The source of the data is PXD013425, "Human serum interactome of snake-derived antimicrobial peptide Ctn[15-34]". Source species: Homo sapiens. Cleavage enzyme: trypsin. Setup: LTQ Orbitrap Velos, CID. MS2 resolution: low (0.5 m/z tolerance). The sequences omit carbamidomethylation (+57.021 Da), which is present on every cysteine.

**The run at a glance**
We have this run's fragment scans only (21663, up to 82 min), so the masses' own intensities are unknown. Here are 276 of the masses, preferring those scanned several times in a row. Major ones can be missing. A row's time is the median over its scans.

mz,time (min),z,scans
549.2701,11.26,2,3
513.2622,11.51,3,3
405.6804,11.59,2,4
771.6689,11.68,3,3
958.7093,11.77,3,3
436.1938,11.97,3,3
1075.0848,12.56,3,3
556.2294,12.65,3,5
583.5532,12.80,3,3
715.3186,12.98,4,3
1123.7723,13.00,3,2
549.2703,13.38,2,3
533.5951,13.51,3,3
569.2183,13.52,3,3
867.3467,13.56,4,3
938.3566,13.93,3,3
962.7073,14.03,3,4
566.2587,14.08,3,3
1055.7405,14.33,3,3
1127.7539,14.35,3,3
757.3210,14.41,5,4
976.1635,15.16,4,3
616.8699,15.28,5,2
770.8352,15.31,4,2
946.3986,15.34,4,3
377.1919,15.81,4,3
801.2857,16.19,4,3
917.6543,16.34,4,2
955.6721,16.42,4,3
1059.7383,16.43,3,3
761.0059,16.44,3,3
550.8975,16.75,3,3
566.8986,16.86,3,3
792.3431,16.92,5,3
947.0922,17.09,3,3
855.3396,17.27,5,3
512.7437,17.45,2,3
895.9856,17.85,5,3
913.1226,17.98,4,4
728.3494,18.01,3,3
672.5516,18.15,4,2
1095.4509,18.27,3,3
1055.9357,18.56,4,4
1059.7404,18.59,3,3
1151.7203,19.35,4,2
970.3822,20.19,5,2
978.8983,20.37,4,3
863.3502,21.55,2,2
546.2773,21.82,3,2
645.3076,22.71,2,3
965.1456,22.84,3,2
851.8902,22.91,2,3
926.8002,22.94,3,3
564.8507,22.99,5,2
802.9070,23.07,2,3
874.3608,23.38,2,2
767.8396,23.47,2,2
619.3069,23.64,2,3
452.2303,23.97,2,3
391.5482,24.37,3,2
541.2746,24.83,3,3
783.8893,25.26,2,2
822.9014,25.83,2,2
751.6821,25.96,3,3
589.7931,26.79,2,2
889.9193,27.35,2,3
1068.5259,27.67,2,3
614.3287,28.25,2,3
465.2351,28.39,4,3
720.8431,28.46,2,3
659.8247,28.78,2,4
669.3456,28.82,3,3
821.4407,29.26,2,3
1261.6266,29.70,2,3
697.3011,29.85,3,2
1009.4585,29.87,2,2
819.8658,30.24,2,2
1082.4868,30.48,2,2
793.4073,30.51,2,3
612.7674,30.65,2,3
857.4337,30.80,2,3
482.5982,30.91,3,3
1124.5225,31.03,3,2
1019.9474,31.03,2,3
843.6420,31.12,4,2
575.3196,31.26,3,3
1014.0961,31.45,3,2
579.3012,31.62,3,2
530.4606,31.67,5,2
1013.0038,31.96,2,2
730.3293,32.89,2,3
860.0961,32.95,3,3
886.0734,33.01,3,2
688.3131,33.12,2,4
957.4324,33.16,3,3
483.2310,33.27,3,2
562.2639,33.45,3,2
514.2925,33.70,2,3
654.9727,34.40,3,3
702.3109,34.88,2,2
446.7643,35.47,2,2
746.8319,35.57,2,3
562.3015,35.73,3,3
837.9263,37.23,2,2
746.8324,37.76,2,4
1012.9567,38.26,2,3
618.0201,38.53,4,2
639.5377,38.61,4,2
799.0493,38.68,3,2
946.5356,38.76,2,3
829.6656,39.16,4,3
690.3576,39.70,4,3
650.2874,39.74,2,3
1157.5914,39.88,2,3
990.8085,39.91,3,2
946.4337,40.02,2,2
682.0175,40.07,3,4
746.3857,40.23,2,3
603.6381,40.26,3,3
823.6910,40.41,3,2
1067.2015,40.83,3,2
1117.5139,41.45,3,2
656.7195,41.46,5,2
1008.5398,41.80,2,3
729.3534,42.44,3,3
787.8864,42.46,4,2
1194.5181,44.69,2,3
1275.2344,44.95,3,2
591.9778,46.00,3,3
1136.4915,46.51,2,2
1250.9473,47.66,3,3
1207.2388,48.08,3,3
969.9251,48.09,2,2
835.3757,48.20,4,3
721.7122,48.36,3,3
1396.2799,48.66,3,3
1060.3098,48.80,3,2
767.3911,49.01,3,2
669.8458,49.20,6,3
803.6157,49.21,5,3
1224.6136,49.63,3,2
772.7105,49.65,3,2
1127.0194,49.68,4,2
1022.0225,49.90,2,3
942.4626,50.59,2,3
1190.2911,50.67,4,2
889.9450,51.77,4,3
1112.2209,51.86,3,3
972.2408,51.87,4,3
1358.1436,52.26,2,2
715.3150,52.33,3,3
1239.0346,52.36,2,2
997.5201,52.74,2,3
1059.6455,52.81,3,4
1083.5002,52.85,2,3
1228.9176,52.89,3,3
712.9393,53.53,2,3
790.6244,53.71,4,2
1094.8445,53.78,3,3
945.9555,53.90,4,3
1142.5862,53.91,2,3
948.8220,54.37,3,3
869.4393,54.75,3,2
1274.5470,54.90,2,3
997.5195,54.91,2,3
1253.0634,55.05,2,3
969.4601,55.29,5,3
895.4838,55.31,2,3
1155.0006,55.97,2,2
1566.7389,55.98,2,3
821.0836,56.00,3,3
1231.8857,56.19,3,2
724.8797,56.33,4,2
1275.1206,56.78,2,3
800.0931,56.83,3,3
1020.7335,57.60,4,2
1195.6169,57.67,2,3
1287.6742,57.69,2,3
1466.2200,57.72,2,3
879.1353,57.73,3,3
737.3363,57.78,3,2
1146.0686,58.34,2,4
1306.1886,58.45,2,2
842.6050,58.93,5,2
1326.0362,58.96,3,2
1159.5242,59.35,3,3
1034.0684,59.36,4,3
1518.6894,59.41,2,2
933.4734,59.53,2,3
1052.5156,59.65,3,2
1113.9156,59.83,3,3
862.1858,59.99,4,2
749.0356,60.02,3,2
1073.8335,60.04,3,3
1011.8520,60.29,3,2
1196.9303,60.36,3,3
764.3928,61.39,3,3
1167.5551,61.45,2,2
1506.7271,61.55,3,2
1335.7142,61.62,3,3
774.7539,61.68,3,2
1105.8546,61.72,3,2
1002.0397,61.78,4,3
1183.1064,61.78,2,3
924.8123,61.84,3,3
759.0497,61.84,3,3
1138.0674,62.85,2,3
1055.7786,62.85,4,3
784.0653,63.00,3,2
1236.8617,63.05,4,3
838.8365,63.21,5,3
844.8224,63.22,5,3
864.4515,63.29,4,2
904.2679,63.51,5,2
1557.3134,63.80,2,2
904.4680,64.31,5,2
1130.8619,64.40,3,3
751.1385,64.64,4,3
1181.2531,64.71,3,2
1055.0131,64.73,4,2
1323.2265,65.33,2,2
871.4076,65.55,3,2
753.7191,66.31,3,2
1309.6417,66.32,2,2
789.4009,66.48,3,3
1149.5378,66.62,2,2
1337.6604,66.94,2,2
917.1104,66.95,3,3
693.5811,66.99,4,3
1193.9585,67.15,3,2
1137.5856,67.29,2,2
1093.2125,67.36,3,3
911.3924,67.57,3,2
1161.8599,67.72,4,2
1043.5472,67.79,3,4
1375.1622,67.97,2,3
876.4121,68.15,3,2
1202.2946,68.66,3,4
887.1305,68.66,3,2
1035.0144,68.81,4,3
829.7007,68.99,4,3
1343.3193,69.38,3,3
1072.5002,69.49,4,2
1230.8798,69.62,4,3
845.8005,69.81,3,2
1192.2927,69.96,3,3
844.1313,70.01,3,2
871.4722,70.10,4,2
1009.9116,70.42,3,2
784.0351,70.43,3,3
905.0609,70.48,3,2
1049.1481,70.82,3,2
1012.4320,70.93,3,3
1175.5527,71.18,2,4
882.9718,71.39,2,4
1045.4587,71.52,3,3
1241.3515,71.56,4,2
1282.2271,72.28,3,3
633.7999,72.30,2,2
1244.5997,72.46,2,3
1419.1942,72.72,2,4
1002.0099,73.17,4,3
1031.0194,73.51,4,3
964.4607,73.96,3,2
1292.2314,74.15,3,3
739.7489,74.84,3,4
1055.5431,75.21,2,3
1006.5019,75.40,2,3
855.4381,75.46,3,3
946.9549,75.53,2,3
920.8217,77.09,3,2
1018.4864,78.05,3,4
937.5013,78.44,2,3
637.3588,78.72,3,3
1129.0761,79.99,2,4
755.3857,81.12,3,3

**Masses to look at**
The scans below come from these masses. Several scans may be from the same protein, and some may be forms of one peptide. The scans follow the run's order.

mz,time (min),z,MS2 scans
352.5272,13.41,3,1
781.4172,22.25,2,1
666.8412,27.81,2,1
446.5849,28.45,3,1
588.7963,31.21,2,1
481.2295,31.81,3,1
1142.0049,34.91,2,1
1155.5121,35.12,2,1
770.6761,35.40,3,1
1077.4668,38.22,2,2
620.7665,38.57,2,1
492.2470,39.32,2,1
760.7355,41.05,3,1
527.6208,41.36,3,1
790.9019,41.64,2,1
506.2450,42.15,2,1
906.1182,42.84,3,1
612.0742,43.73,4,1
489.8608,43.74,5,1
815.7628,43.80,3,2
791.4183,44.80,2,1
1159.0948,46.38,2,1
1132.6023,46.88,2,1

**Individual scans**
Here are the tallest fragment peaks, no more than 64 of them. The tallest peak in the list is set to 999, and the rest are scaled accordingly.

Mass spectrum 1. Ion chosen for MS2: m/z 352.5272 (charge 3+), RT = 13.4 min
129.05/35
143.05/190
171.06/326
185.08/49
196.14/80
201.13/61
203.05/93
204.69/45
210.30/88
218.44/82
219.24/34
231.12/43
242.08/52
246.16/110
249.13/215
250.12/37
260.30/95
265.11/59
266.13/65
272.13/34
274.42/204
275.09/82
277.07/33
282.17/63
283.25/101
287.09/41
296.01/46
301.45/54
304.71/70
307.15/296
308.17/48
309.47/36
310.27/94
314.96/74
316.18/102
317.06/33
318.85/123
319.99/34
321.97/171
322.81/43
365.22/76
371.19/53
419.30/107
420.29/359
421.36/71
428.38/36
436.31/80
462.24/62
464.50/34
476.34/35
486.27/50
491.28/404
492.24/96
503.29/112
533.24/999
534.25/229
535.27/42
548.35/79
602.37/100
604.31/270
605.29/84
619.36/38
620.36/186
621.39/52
Suggested sequence: KHVAEAICK (almost certain)
Protein: Apolipoprotein B-100 (APOB, P04114)
Fragment annotation:
307.15	y2
420.29	y3
491.28	y4
246.16	y4++
620.36	y5
266.13	b2
365.22	b3
436.31	b4
283.25	b5++
318.85	b6++
249.13	b2-NH3
274.42	b5-H2O++
421.36	y3 13C
492.24	y4 13C
621.39	y5 13C

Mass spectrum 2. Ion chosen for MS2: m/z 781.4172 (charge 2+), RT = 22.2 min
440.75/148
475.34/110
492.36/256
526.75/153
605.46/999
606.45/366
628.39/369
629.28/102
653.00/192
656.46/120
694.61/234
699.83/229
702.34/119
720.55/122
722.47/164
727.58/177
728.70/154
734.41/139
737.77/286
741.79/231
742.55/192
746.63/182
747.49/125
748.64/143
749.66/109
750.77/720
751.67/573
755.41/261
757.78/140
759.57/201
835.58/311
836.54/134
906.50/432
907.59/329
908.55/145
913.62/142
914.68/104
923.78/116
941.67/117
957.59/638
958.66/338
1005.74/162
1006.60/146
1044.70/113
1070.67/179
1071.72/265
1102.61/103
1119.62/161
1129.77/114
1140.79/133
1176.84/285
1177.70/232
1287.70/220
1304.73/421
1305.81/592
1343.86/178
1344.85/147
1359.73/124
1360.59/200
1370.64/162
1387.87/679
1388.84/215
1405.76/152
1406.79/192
Suggested sequence: TRKGNVATEISTER (almost certain)
Protein: Apolipoprotein B-100 (APOB, P04114)
Fragment annotation:
492.36	y4
605.46	y5
734.41	y6
835.58	y7
906.50	y8
1005.74	y9
1119.62	y10
1176.84	y11
1304.73	y12
653.00	y12++
656.46	b6
727.58	b7
957.59	b9
1070.67	b10
1387.87	b13
475.34	y4-NH3
1102.61	y10-NH3
1140.79	b11-NH3
1129.77	a11
606.45	y5 13C
836.54	y7 13C
958.66	b9 13C
1177.70	y11 13C
1388.84	b13 13C

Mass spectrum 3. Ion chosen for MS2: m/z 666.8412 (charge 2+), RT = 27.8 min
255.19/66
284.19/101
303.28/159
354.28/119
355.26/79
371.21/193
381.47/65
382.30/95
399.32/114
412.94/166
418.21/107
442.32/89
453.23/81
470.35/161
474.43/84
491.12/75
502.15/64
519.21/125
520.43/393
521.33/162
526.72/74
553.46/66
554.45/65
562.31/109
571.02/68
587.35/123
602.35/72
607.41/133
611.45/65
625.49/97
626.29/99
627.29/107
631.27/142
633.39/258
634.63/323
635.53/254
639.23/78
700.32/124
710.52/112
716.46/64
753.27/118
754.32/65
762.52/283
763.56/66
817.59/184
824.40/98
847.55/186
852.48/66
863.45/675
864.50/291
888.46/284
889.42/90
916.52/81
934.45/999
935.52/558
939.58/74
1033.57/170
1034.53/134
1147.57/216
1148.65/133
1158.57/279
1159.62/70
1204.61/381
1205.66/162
Suggested sequence: KGNVATEIS[+27.9949]TER (more likely than not); KGNVATEIST[+27.9949]ER (less likely)
The fragments leave the site open.
Protein: Apolipoprotein B-100 (APOB, P04114)
Fragment annotation, assuming the first:
520.43	y4
633.39	y5
762.52	y6
863.45	y7
934.45	y8
1033.57	y9
1147.57	y10
1204.61	y11
399.32	b4
470.35	b5
700.32	b7
1158.57	b11
916.52	y8-H2O
382.30	b4-NH3
453.23	b5-NH3
553.46	b6-H2O
371.21	a4
442.32	a5
521.33	y4 13C
763.56	y6 13C
864.50	y7 13C
935.52	y8 13C
1034.53	y9 13C
1148.65	y10 13C
1159.62	b11 13C
1205.66	y11 13C

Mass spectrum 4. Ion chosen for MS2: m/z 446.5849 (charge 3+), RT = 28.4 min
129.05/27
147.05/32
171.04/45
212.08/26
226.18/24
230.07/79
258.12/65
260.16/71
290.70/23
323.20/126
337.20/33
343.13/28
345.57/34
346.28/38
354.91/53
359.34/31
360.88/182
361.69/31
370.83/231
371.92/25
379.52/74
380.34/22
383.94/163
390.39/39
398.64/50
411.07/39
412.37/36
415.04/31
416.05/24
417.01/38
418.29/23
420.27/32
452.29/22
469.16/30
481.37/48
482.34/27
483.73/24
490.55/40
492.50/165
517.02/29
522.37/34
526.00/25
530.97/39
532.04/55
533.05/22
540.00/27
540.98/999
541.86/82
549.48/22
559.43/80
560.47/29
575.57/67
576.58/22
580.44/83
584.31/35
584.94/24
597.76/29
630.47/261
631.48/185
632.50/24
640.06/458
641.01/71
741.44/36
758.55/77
Suggested sequence: ST[-18.0106]SPPKQAEAVLK (about even); S[-18.0106]TSPPKQAEAVLK (less likely); STS[-18.0106]PPKQAEAVLK (less likely)
The fragments leave the site open.
Protein: Apolipoprotein B-100 (APOB, P04114)
Fragment annotation, assuming the first:
260.16	y2
359.34	y3
559.43	y5
630.47	y6
758.55	y7
492.50	y9++
540.98	y10++
360.88	y10+++
171.04	b2
258.12	b3
452.29	b5
580.44	b6
370.83	y7-H2O++
560.47	y5 13C

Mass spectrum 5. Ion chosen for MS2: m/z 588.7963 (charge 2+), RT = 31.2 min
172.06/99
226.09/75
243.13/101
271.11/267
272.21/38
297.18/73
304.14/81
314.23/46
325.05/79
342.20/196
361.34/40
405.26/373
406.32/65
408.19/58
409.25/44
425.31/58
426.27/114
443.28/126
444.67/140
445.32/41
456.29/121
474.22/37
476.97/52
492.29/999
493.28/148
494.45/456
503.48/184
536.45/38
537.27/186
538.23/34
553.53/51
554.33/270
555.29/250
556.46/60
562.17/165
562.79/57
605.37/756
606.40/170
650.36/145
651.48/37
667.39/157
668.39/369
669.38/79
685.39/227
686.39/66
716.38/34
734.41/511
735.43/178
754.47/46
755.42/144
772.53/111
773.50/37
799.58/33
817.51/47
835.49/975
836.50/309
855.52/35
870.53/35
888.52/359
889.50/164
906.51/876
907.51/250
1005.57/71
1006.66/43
Compared with scan 2, the neutral mass is about 385.24 Da lighter. Recurring here: scan 2's y4, y5, y6, y7, y8 and y9. Moved by the same mass: scan 2's b6 to 271.11 (b3 here), b7 to 342.20 (b4 here), b10 to 685.39 (b7 here).
Suggested sequence: GNVATEISTER (almost certain)
Protein: Apolipoprotein B-100 (APOB, P04114)
Fragment annotation:
304.14	y2
405.26	y3
492.29	y4
605.37	y5
734.41	y6
835.49	y7
906.51	y8
1005.57	y9
503.48	y9++
172.06	b2
271.11	b3
342.20	b4
443.28	b5
685.39	b7
772.53	b8
474.22	y4-H2O
716.38	y6-H2O
817.51	y7-H2O
494.45	y9-H2O++
325.05	b4-NH3
425.31	b5-H2O
426.27	b5-NH3
554.33	b6-H2O
667.39	b7-H2O
668.39	b7-NH3
754.47	b8-H2O
755.42	b8-NH3
855.52	b9-H2O
243.13	a3
314.23	a4
406.32	y3 13C
493.28	y4 13C
606.40	y5 13C
669.38	b7-NH3 13C
686.39	b7 13C
735.43	y6 13C
773.50	b8 13C
836.50	y7 13C
907.51	y8 13C
1006.66	y9 13C

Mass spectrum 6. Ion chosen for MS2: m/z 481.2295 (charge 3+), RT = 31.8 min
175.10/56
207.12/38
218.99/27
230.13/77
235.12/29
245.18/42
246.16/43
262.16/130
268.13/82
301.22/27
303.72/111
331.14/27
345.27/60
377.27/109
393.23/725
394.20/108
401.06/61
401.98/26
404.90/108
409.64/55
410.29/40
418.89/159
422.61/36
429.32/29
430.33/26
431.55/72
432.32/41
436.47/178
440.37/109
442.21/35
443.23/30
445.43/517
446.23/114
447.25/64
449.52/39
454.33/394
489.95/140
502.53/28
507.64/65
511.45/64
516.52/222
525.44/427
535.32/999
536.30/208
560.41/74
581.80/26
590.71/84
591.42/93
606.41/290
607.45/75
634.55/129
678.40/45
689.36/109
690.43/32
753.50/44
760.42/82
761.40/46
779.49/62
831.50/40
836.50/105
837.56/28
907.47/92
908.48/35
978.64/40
Suggested sequence: TKNSEEFAAAMSR (almost certain)
Protein: Apolipoprotein B-100 (APOB, P04114)
Fragment annotation:
175.10	y1
262.16	y2
393.23	y3
535.32	y5
268.13	y5++
606.41	y6
303.72	y6++
753.50	y7
377.27	y7++
230.13	b2
560.41	b5
689.36	b6
345.27	b6++
836.50	b7
418.89	b7++
907.47	b8
454.33	b8++
978.64	b9
489.95	b9++
525.44	b10++
590.71	b11++
634.55	b12++
245.18	y2-NH3
445.43	b8-H2O++
516.52	b10-H2O++
394.20	y3 13C
536.30	y5 13C
607.45	y6 13C
690.43	b6 13C
837.56	b7 13C
908.48	b8 13C

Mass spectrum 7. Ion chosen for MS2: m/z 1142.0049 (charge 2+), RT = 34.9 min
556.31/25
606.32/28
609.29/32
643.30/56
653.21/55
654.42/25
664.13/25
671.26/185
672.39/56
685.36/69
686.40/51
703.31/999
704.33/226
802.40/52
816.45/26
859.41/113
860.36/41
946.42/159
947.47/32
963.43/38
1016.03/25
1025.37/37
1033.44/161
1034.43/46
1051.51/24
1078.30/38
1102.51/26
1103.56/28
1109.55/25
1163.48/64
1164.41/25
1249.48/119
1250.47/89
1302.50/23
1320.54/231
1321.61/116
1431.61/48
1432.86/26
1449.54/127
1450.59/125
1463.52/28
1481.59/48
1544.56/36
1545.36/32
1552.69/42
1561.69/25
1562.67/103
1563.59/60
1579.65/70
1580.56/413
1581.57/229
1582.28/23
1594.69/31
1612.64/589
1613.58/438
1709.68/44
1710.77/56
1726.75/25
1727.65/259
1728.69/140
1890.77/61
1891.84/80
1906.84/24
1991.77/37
Suggested sequence: KYTYN[+0.9840]YEAESSSGVPGTADSR (almost certain)
Protein: Apolipoprotein B-100 (APOB, P04114)
Fragment annotation:
606.32	y6
703.31	y7
802.40	y8
859.41	y9
946.42	y10
1033.44	y11
1249.48	y13
1320.54	y14
1449.54	y15
1612.64	y16
1727.65	y17
1890.77	y18
1991.77	y19
556.31	b4
671.26	b5
963.43	b7
1034.43	b8
1163.48	b9
1481.59	b13
1580.56	b14
1906.84	b18
685.36	y7-H2O
1102.51	y12-H2O
1302.50	y14-H2O
1431.61	y15-H2O
1594.69	y16-H2O
1709.68	y17-H2O
653.21	b5-H2O
816.45	b6-H2O
1463.52	b13-H2O
1562.67	b14-H2O
643.30	a5
1552.69	a14
672.39	b5 13C
704.33	y7 13C
860.36	y9 13C
947.47	y10 13C
1164.41	b9 13C
1321.61	y14 13C
1450.59	y15 13C
1581.57	b14 13C
1613.58	y16 13C
1728.69	y17 13C
1891.84	y18 13C

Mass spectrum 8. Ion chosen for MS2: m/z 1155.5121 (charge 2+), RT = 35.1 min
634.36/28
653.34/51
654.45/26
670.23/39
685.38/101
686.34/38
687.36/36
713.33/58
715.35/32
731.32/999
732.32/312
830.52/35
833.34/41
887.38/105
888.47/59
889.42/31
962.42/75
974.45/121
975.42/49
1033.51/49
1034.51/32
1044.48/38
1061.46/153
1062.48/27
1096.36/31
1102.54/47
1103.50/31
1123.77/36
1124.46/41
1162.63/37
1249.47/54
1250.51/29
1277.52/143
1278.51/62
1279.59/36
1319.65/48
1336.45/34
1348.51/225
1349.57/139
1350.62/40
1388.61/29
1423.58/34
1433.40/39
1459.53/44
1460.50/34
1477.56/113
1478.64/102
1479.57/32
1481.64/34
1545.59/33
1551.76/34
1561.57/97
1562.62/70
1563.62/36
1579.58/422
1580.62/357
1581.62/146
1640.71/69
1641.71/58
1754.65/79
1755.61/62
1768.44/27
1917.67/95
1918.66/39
Suggested sequence: KYTYNYEAESSSGVPGTADS[+27.9949]R (about even); KYTYNYEAESSSGVPGT[+27.9949]ADSR (less likely)
The fragments leave the site open.
Protein: Apolipoprotein B-100 (APOB, P04114)
Fragment annotation, assuming the first:
634.36	y6
731.32	y7
887.38	y9
974.45	y10
1061.46	y11
1277.52	y13
1348.51	y14
1477.56	y15
1640.71	y16
1754.65	y17
1917.67	y18
670.23	b5
833.34	b6
962.42	b7
1033.51	b8
1249.47	b10
1336.45	b11
1423.58	b12
1579.58	b14
713.33	y7-H2O
1044.48	y11-NH3
1459.53	y15-H2O
653.34	b5-NH3
1319.65	b11-NH3
1561.57	b14-H2O
654.45	b5-NH3 13C
732.32	y7 13C
888.47	y9 13C
975.42	y10 13C
1034.51	b8 13C
1062.48	y11 13C
1250.51	b10 13C
1278.51	y13 13C
1349.57	y14 13C
1478.64	y15 13C
1580.62	b14 13C
1641.71	y16 13C
1755.61	y17 13C
1918.66	y18 13C

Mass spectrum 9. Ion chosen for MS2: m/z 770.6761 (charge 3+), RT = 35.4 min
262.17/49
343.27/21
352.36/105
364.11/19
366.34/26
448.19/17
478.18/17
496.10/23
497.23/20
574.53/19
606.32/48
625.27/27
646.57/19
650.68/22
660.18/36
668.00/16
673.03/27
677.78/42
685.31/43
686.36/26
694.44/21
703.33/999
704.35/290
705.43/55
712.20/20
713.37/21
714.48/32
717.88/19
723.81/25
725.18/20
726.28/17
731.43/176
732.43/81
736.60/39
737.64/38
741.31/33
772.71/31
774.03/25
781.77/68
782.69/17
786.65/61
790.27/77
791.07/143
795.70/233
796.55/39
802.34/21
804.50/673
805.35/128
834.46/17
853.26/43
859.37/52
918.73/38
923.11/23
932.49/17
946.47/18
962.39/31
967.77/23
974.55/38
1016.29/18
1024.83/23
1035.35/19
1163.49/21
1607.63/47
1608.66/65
Suggested sequence: KYTYNYEAESS[+27.9949]SGVPGTADSR (about even); KYTYNYEAESSS[+27.9949]GVPGTADSR (less likely); KYTYNYEAES[+27.9949]SSGVPGTADSR (less likely)
The fragments leave the site open.
Protein: Apolipoprotein B-100 (APOB, P04114)
Fragment annotation, assuming the first:
262.17	y2
448.19	y4
606.32	y6
703.33	y7
352.36	y7++
802.34	y8
859.37	y9
946.47	y10
962.39	b7
625.27	b10++
1607.63	b14
804.50	b14++
1024.83	b19++
685.31	y7-H2O
795.70	b14-H2O++ or b14-NH3++
704.35	y7 13C

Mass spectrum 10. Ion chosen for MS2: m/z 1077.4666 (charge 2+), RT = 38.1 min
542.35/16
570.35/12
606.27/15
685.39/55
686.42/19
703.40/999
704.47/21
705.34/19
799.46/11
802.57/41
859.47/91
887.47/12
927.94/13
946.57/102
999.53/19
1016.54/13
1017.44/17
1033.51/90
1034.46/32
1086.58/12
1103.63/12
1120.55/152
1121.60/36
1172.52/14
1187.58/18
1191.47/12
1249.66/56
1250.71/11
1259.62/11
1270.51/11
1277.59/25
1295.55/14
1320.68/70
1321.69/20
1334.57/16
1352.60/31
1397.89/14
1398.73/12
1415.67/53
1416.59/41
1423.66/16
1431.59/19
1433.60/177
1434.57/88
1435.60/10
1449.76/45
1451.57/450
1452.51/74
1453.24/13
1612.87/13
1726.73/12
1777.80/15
Relative to scan 7, this peptide measures about 129.08 Da lighter. Shared peaks include scan 7's y7, y8, y9, y10, y11, y13, y14 and y15. Moved by the same mass: scan 7's b9 to 1034.46 (b8 here), b13 to 1352.60 (b12 here), b14 to 1451.57 (b13 here), b18 to 1777.80 (b17 here).
Suggested sequence: YTYNYEAESSSGVPGTADSR (almost certain)
Protein: Apolipoprotein B-100 (APOB, P04114)
Fragment annotation:
703.40	y7
802.57	y8
859.47	y9
946.57	y10
1033.51	y11
1120.55	y12
1249.66	y13
1320.68	y14
1449.76	y15
1034.46	b8
1295.55	b11
1352.60	b12
1451.57	b13
1777.80	b17
685.39	y7-H2O
1277.59	b11-H2O
1433.60	b13-H2O
704.47	y7 13C
1250.71	y13 13C
1321.69	y14 13C
1434.57	b13-H2O 13C
1452.51	b13 13C

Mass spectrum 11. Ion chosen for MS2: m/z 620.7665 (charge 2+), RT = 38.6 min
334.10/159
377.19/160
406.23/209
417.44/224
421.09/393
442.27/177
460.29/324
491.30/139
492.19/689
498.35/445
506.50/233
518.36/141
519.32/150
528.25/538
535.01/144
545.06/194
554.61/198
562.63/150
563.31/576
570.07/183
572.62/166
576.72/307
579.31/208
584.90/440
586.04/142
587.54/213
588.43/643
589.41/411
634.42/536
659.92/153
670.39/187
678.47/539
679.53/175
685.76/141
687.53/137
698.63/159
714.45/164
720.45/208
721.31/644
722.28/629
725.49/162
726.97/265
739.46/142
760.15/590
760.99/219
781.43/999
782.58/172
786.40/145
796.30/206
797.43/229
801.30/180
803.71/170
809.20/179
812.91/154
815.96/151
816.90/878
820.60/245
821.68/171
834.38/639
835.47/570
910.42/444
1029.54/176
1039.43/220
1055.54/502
Suggested sequence: NSEEFAAAMS[+27.9949]R (highly likely)
Protein: Apolipoprotein B-100 (APOB, P04114)
Fragment annotation:
421.09	y3
492.19	y4
563.31	y5
634.42	y6
781.43	y7
910.42	y8
1039.43	y9
460.29	b4
678.47	b6
820.60	b8
442.27	b4-H2O
679.53	b6 13C
782.58	y7 13C

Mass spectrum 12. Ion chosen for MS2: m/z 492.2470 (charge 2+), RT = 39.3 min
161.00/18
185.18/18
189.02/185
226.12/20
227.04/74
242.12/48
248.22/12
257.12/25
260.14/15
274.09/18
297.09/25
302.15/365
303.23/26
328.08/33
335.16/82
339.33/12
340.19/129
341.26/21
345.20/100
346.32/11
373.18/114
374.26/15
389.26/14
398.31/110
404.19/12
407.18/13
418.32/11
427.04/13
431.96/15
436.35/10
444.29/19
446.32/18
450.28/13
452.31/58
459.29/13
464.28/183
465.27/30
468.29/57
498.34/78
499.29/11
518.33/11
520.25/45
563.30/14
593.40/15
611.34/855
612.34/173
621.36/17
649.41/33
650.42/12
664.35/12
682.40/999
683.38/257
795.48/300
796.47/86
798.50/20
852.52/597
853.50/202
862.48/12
Suggested sequence: MGLAFESTK (almost certain)
Protein: Apolipoprotein B-100 (APOB, P04114)
Fragment annotation:
335.16	y3
464.28	y4
611.34	y5
682.40	y6
795.48	y7
398.31	y7++
852.52	y8
189.02	b2
302.15	b3
373.18	b4
520.25	b5
649.41	b6
345.20	a4
374.26	b4 13C
465.27	y4 13C
612.34	y5 13C
650.42	b6 13C
683.38	y6 13C
796.47	y7 13C
853.50	y8 13C

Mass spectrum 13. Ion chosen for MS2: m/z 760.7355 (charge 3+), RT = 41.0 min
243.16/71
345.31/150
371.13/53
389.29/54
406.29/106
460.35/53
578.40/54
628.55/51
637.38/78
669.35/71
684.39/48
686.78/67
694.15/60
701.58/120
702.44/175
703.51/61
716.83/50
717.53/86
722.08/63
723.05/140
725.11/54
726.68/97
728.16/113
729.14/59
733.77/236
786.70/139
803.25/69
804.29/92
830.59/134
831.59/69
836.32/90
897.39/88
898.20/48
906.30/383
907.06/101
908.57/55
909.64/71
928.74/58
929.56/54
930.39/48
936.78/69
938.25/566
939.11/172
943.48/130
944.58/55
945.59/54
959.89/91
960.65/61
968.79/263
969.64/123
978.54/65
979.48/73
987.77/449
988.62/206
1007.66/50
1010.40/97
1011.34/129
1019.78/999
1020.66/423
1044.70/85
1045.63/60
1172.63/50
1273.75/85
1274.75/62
Suggested sequence: NKYGM[+15.9949]VAQVTQTLKLEDTPK (almost certain)
Protein: Apolipoprotein B-100 (APOB, P04114)
Fragment annotation:
345.31	y3
460.35	y4
702.44	y6
830.59	y7
943.48	y8
1044.70	y9
1172.63	y10
1273.75	y11
637.38	y11++
786.70	y14++
836.32	y15++
909.64	y16++
938.25	y17++
1019.78	y18++
723.05	y19+++
243.16	b2
406.29	b3
908.57	b8
1007.66	b9
669.35	b12++
968.79	b17++
684.39	y6-H2O
628.55	y11-H2O++
389.29	b3-NH3
703.51	y6 13C
831.59	y7 13C
944.58	y8 13C
1045.63	y9 13C
1274.75	y11 13C

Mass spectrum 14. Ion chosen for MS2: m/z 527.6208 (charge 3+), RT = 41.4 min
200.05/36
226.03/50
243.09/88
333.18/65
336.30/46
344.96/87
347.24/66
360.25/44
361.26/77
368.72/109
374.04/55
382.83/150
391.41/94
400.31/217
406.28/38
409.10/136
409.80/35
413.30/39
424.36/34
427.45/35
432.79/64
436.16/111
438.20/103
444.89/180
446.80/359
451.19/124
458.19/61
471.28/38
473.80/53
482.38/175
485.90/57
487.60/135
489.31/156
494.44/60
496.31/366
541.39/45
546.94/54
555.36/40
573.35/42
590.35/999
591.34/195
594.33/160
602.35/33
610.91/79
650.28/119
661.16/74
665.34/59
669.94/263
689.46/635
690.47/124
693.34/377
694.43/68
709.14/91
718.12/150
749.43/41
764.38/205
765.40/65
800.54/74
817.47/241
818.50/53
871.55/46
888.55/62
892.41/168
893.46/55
Compared with scan 13, this peptide measures about 699.34 Da lighter. Recurring here: scan 13's b2 and b3. Shifted by that mass, divided by the ion's charge: scan 13's y18++ to 669.94 (y12++ here).
Suggested sequence: NKYGMVAQVTQTLK (almost certain)
Protein: Apolipoprotein B-100 (APOB, P04114)
Fragment annotation:
361.26	y3
489.31	y4
590.35	y5
689.46	y6
817.47	y7
409.10	y7++
888.55	y8
444.89	y8++
494.44	y9++
669.94	y12++
243.09	b2
406.28	b3
594.33	b5
693.34	b6
764.38	b7
382.83	b7++
892.41	b8
446.80	b8++
496.31	b9++
546.94	b10++
610.91	b11++
718.12	b13++
471.28	y4-H2O
573.35	y5-NH3
400.31	y7-H2O++
438.20	b8-NH3++ or b8-H2O++
591.34	y5 13C
690.47	y6 13C
694.43	b6 13C
765.40	b7 13C
818.50	y7 13C
893.46	b8 13C

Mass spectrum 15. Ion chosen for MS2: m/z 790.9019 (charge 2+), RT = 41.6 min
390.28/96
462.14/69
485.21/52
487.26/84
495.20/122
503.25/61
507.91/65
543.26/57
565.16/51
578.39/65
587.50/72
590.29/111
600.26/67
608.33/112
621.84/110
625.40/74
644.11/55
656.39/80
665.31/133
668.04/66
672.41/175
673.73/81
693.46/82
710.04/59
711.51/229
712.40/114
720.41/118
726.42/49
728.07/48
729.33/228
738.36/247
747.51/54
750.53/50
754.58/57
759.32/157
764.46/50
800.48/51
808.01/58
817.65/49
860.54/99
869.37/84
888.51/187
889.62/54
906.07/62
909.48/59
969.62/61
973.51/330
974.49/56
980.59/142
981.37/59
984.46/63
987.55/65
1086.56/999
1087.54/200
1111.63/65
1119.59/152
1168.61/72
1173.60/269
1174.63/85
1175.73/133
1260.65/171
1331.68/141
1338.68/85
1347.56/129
Suggested sequence: GM[+15.9949]TRPLSTLISSSQS (almost certain)
Protein: Apolipoprotein B-100 (APOB, P04114)
Fragment annotation:
495.20	y5
608.33	y6
909.48	y9
1119.59	y11
462.14	b4
672.41	b6
759.32	b7
860.54	b8
973.51	b9
487.26	b9++
1086.56	b10
1173.60	b11
1260.65	b12
1347.56	b13
738.36	b14++
590.29	y6-H2O
974.49	b9 13C
1087.54	b10 13C
1174.63	b11 13C

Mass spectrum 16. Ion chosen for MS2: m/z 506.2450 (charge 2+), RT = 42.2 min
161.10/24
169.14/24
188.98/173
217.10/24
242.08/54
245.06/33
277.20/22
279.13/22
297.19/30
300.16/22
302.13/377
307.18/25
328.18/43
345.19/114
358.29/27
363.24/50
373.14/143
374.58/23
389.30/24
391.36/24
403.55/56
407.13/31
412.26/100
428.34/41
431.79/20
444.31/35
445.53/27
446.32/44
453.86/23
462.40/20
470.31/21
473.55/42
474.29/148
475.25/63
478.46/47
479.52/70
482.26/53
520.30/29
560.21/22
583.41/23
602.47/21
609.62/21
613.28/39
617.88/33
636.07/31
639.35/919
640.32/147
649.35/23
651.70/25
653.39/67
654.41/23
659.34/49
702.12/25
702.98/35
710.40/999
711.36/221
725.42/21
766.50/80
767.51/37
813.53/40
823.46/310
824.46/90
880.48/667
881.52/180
Compared with scan 12, this peptide measures about 28.00 Da heavier. Shared peaks include scan 12's b2, b3, b4, b5 and b6. Shifted by that mass, divided by the ion's charge: scan 12's y3 to 363.24, y5 to 639.35, y6 to 710.40, y7 to 823.46, y7++ to 412.26.
Suggested sequence: MGLAFES[+27.9949]TK (more likely than not); MGLAFEST[+27.9949]K (less likely)
The fragments leave the site open.
Protein: Apolipoprotein B-100 (APOB, P04114)
Fragment annotation, assuming the first:
363.24	y3
639.35	y5
710.40	y6
823.46	y7
412.26	y7++
880.48	y8
188.98	b2
302.13	b3
373.14	b4
520.30	b5
649.35	b6
474.29	y4-H2O
161.10	a2
345.19	y3-H2O or a4
640.32	y5 13C
711.36	y6 13C
824.46	y7 13C
881.52	y8 13C

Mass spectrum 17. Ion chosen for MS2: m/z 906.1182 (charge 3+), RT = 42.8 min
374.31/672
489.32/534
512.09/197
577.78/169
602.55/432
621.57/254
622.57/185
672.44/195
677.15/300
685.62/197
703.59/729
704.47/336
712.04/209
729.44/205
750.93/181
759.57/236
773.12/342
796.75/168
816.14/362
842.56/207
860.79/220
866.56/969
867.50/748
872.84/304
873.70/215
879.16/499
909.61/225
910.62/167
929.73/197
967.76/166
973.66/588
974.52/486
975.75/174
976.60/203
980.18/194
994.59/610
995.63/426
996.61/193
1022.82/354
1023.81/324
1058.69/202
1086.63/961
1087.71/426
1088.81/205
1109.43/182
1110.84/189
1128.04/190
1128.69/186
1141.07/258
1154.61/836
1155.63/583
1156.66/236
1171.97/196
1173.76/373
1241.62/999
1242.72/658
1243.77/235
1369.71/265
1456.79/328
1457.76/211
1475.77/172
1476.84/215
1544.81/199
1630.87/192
Relative to scan 15, the neutral mass is about 1135.54 Da heavier. Recurring here: scan 15's b6, b7, b9, b10 and b11. Shifted by that mass: scan 15's y5 to 1630.87 (y14 here).
Suggested sequence: GM[+15.9949]TRPLSTLISSSQSCQYTLDAKR (almost certain)
Protein: Apolipoprotein B-100 (APOB, P04114)
Fragment annotation:
374.31	y3
489.32	y4
602.55	y5
703.59	y6
866.56	y7
994.59	y8
1154.61	y9
577.78	y9++
1241.62	y10
621.57	y10++
1369.71	y11
1456.79	y12
1630.87	y14
816.14	y14++
872.84	y15++
1128.04	y20++
672.44	b6
759.57	b7
973.66	b9
1086.63	b10
1173.76	b11
1475.77	b14
1171.97	b21++
976.60	y8-H2O
1544.81	b15-H2O
704.47	y6 13C
995.63	y8 13C
1087.71	b10 13C
1155.63	y9 13C
1242.72	y10 13C
1457.76	y12 13C

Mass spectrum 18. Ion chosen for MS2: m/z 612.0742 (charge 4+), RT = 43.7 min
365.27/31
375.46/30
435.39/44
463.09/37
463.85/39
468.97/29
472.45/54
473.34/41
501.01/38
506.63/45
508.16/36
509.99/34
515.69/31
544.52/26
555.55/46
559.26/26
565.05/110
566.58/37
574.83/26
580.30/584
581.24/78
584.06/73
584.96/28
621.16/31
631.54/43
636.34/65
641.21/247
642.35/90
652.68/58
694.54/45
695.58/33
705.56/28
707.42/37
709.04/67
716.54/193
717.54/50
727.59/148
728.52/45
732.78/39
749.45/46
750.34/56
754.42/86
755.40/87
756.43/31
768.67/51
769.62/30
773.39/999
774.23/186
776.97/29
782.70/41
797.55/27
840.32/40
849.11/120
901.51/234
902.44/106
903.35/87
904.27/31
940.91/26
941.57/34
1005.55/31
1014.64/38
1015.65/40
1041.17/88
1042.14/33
Suggested sequence: KHVAEAICKEQHLFLPFSYK (almost certain)
Protein: Apolipoprotein B-100 (APOB, P04114)
Fragment annotation:
641.21	y5
754.42	y6
901.51	y7
1014.64	y8
849.11	y13++
1005.55	y16++
1041.17	y17++
727.59	y18+++
365.27	b3
636.34	b6
749.45	b7
716.54	b12++
773.39	b13++ or y19+++
642.35	y5 13C
902.44	y7 13C

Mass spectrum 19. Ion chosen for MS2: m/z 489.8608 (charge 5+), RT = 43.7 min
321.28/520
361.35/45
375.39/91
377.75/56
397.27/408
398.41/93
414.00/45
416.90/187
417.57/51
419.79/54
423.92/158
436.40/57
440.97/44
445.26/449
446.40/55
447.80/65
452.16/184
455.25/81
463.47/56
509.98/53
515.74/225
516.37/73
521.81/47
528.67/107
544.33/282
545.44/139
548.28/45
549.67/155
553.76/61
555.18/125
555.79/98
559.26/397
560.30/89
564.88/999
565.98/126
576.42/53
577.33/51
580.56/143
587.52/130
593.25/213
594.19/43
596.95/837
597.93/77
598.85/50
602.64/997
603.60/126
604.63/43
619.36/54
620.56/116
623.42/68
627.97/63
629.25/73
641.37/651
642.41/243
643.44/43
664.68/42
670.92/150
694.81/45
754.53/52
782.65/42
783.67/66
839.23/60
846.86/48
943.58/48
Suggested sequence: KHVAEAICKEQHLFLPFSYK (almost certain)
Protein: Apolipoprotein B-100 (APOB, P04114)
Fragment annotation:
397.27	y3
544.33	y4
641.37	y5
321.28	y5++
754.53	y6
670.92	y16+++
436.40	b4
375.39	b7++
455.25	b8++
515.74	b13+++
564.88	b14+++
602.64	b15+++
623.42	y5-H2O
548.28	b5-NH3
619.36	b6-NH3
398.41	y3 13C
642.41	y5 13C

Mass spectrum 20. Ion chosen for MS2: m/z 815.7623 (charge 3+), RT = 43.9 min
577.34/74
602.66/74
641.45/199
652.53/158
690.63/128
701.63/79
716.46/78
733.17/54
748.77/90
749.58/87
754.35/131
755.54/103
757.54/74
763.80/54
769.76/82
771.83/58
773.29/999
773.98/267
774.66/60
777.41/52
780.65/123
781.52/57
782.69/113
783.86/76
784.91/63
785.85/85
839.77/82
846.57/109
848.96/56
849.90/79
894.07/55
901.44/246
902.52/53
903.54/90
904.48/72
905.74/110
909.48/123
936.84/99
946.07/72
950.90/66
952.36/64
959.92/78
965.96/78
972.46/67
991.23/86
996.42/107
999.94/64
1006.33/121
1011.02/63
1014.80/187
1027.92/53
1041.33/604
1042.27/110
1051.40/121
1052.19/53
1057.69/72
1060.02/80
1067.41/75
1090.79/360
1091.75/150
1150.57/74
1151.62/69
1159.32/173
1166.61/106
The same neutral mass as scan 18, in a different charge state and at about the same time. The peaks in common include scan 18's b12++, y5, y6, y7, y8, y13++ and y17++.
Suggested sequence: KHVAEAICKEQHLFLPFSYK (almost certain)
Protein: Apolipoprotein B-100 (APOB, P04114)
Fragment annotation:
641.45	y5
754.35	y6
901.44	y7
1014.80	y8
848.96	y13++
905.74	y14++
1041.33	y17++
1090.79	y18++
1159.32	y19++
909.48	b8
1166.61	b10
716.46	b12++
846.57	b14++
773.29	b13++ or y19+++
902.52	y7 13C

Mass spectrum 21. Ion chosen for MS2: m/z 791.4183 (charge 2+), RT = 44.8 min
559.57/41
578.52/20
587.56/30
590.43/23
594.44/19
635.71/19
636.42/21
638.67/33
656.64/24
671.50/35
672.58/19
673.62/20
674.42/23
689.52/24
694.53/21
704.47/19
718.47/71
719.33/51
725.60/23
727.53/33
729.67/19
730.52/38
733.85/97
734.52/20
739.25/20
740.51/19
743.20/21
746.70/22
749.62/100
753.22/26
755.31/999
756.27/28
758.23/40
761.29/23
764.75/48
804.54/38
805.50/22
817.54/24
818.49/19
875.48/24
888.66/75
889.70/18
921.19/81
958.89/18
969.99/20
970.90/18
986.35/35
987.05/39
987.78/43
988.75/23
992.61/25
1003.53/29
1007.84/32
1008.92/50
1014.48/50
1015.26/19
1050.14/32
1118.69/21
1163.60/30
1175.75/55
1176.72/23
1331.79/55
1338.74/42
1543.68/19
Relative to scan 14, this peptide measures about 0.98 Da heavier. Recurring here: scan 14's y5, y6, y7 and y8.
Suggested sequence: N[+0.9840]KYGMVAQVTQTLK (highly likely)
Protein: Apolipoprotein B-100 (APOB, P04114)
Fragment annotation:
590.43	y5
689.52	y6
817.54	y7
888.66	y8
987.78	y9
1118.69	y10
1175.75	y11
1338.74	y12
733.85	y13++
694.53	b6
992.61	b9
671.50	y6-H2O
875.48	b8-H2O
889.70	y8 13C
988.75	y9 13C
1176.72	y11 13C

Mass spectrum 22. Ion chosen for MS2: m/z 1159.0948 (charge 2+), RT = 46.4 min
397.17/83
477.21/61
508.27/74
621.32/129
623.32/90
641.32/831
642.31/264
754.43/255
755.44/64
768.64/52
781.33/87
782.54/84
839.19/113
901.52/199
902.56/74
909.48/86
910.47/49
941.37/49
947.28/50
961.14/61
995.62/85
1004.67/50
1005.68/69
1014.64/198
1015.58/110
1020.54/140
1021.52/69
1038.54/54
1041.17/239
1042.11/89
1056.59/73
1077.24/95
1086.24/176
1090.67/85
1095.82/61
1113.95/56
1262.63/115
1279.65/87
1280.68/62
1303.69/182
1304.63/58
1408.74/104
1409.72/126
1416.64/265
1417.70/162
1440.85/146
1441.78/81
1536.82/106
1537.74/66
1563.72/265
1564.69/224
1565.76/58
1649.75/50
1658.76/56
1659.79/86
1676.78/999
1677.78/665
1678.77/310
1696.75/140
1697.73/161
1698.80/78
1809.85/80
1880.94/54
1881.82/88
Against scan 20, the neutral mass is about 128.09 Da lighter. The peaks in common include that scan's y5, y6, y7, y8, y17++ and y18++. Shifted by that mass: scan 20's b8 to 781.33 (b7 here), b10 to 1038.54 (b9 here).
Suggested sequence: HVAEAICKEQHLFLPFSYK (almost certain)
Protein: Apolipoprotein B-100 (APOB, P04114)
Fragment annotation:
397.17	y3
641.32	y5
754.43	y6
901.52	y7
1014.64	y8
1279.65	y10
1408.74	y11
1536.82	y12
1696.75	y13
1809.85	y14
1880.94	y15
1005.68	y16++
1041.17	y17++
1090.67	y18++
508.27	b5
621.32	b6
781.33	b7
909.48	b8
1038.54	b9
1303.69	b11
1416.64	b12
1563.72	b13
1676.78	b14
961.14	b16++
1004.67	b17++
1086.24	b18++
623.32	y5-H2O
1262.63	y10-NH3
1020.54	b9-H2O
1658.76	b14-H2O
1659.79	b14-NH3
642.31	y5 13C
755.44	y6 13C
902.56	y7 13C
910.47	b8 13C
1015.58	y8 13C
1280.68	y10 13C
1304.63	b11 13C
1417.70	b12 13C
1537.74	y12 13C
1564.69	b13 13C
1677.78	b14 13C
1697.73	y13 13C

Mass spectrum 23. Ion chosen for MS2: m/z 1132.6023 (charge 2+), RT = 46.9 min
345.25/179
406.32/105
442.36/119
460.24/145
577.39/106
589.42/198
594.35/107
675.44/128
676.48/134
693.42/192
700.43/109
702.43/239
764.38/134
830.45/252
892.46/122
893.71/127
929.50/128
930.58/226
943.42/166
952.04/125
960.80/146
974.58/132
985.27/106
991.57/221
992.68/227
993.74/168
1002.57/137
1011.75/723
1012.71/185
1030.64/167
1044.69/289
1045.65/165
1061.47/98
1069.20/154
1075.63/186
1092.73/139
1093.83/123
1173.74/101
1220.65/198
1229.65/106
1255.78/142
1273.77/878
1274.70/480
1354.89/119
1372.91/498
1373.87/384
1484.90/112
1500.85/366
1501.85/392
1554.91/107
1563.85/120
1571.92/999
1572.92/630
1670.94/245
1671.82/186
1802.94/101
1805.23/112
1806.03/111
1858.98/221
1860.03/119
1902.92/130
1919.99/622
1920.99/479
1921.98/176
Relative to scan 13, this peptide measures about 15.99 Da lighter. The peaks in common include scan 13's b3, y3, y4, y6, y7, y9 and y11. Moved by the same mass, divided by the ion's charge: that scan's b8 to 892.46, b9 to 991.57, b17++ to 960.80, y18++ to 1011.75.
Suggested sequence: NKYGMVAQVTQTLKLEDTPK (almost certain)
Protein: Apolipoprotein B-100 (APOB, P04114)
Fragment annotation:
345.25	y3
460.24	y4
589.42	y5
702.43	y6
830.45	y7
1044.69	y9
1273.77	y11
1372.91	y12
1500.85	y13
1571.92	y14
1670.94	y15
1858.98	y17
1011.75	y18++
406.32	b3
594.35	b5
693.42	b6
764.38	b7
892.46	b8
991.57	b9
1092.73	b10
1220.65	b11
1919.99	b17
960.80	b17++
442.36	y4-H2O
1255.78	y11-H2O
1354.89	y12-H2O
1554.91	y14-NH3
577.39	b5-NH3
675.44	b6-H2O
676.48	b6-NH3
974.58	b9-NH3
1902.92	b17-NH3
1075.63	y19++ or b10-NH3
1045.65	y9 13C
1274.70	y11 13C
1373.87	y12 13C
1501.85	y13 13C
1572.92	y14 13C
1671.82	y15 13C
1860.03	y17 13C
1920.99	b17 13C

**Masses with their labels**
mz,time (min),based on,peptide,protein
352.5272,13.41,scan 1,KHVAEAICK,APOB
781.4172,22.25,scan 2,TRKGNVATEISTER,APOB
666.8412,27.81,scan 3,KGNVATEIS[+27.9949]TER (site uncertain),APOB
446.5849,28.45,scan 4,ST[-18.0106]SPPKQAEAVLK (site uncertain),APOB
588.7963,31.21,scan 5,GNVATEISTER,APOB
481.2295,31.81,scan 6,TKNSEEFAAAMSR,APOB
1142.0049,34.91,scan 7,KYTYN[+0.9840]YEAESSSGVPGTADSR,APOB
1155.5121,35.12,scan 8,KYTYNYEAESSSGVPGTADS[+27.9949]R (site uncertain),APOB
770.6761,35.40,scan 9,KYTYNYEAESS[+27.9949]SGVPGTADSR (site uncertain),APOB
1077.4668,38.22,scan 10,YTYNYEAESSSGVPGTADSR,APOB
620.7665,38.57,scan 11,NSEEFAAAMS[+27.9949]R,APOB
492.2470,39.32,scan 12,MGLAFESTK,APOB
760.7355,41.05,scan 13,NKYGM[+15.9949]VAQVTQTLKLEDTPK,APOB
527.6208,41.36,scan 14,NKYGMVAQVTQTLK,APOB
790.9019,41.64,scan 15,GM[+15.9949]TRPLSTLISSSQS,APOB
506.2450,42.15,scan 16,MGLAFES[+27.9949]TK (site uncertain),APOB
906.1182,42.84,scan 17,GM[+15.9949]TRPLSTLISSSQSCQYTLDAKR,APOB
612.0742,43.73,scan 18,KHVAEAICKEQHLFLPFSYK,APOB
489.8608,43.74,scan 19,KHVAEAICKEQHLFLPFSYK,APOB
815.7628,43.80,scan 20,KHVAEAICKEQHLFLPFSYK,APOB
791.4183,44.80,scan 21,N[+0.9840]KYGMVAQVTQTLK,APOB
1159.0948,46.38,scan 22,HVAEAICKEQHLFLPFSYK,APOB
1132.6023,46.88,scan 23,NKYGMVAQVTQTLKLEDTPK,APOB

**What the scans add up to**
- Scans 1, 2, 3, 4, 5, 6, 7, 8, 9, 10, 11, 12, 13, 14, 15, 16, 17, 18, 19, 20, 21, 22 and 23: 16 peptides of Apolipoprotein B-100 (APOB, P04114). These scans cover residues 51-71, 116-128, 194-207, 230-293 and 306-327 of its 4563 residues.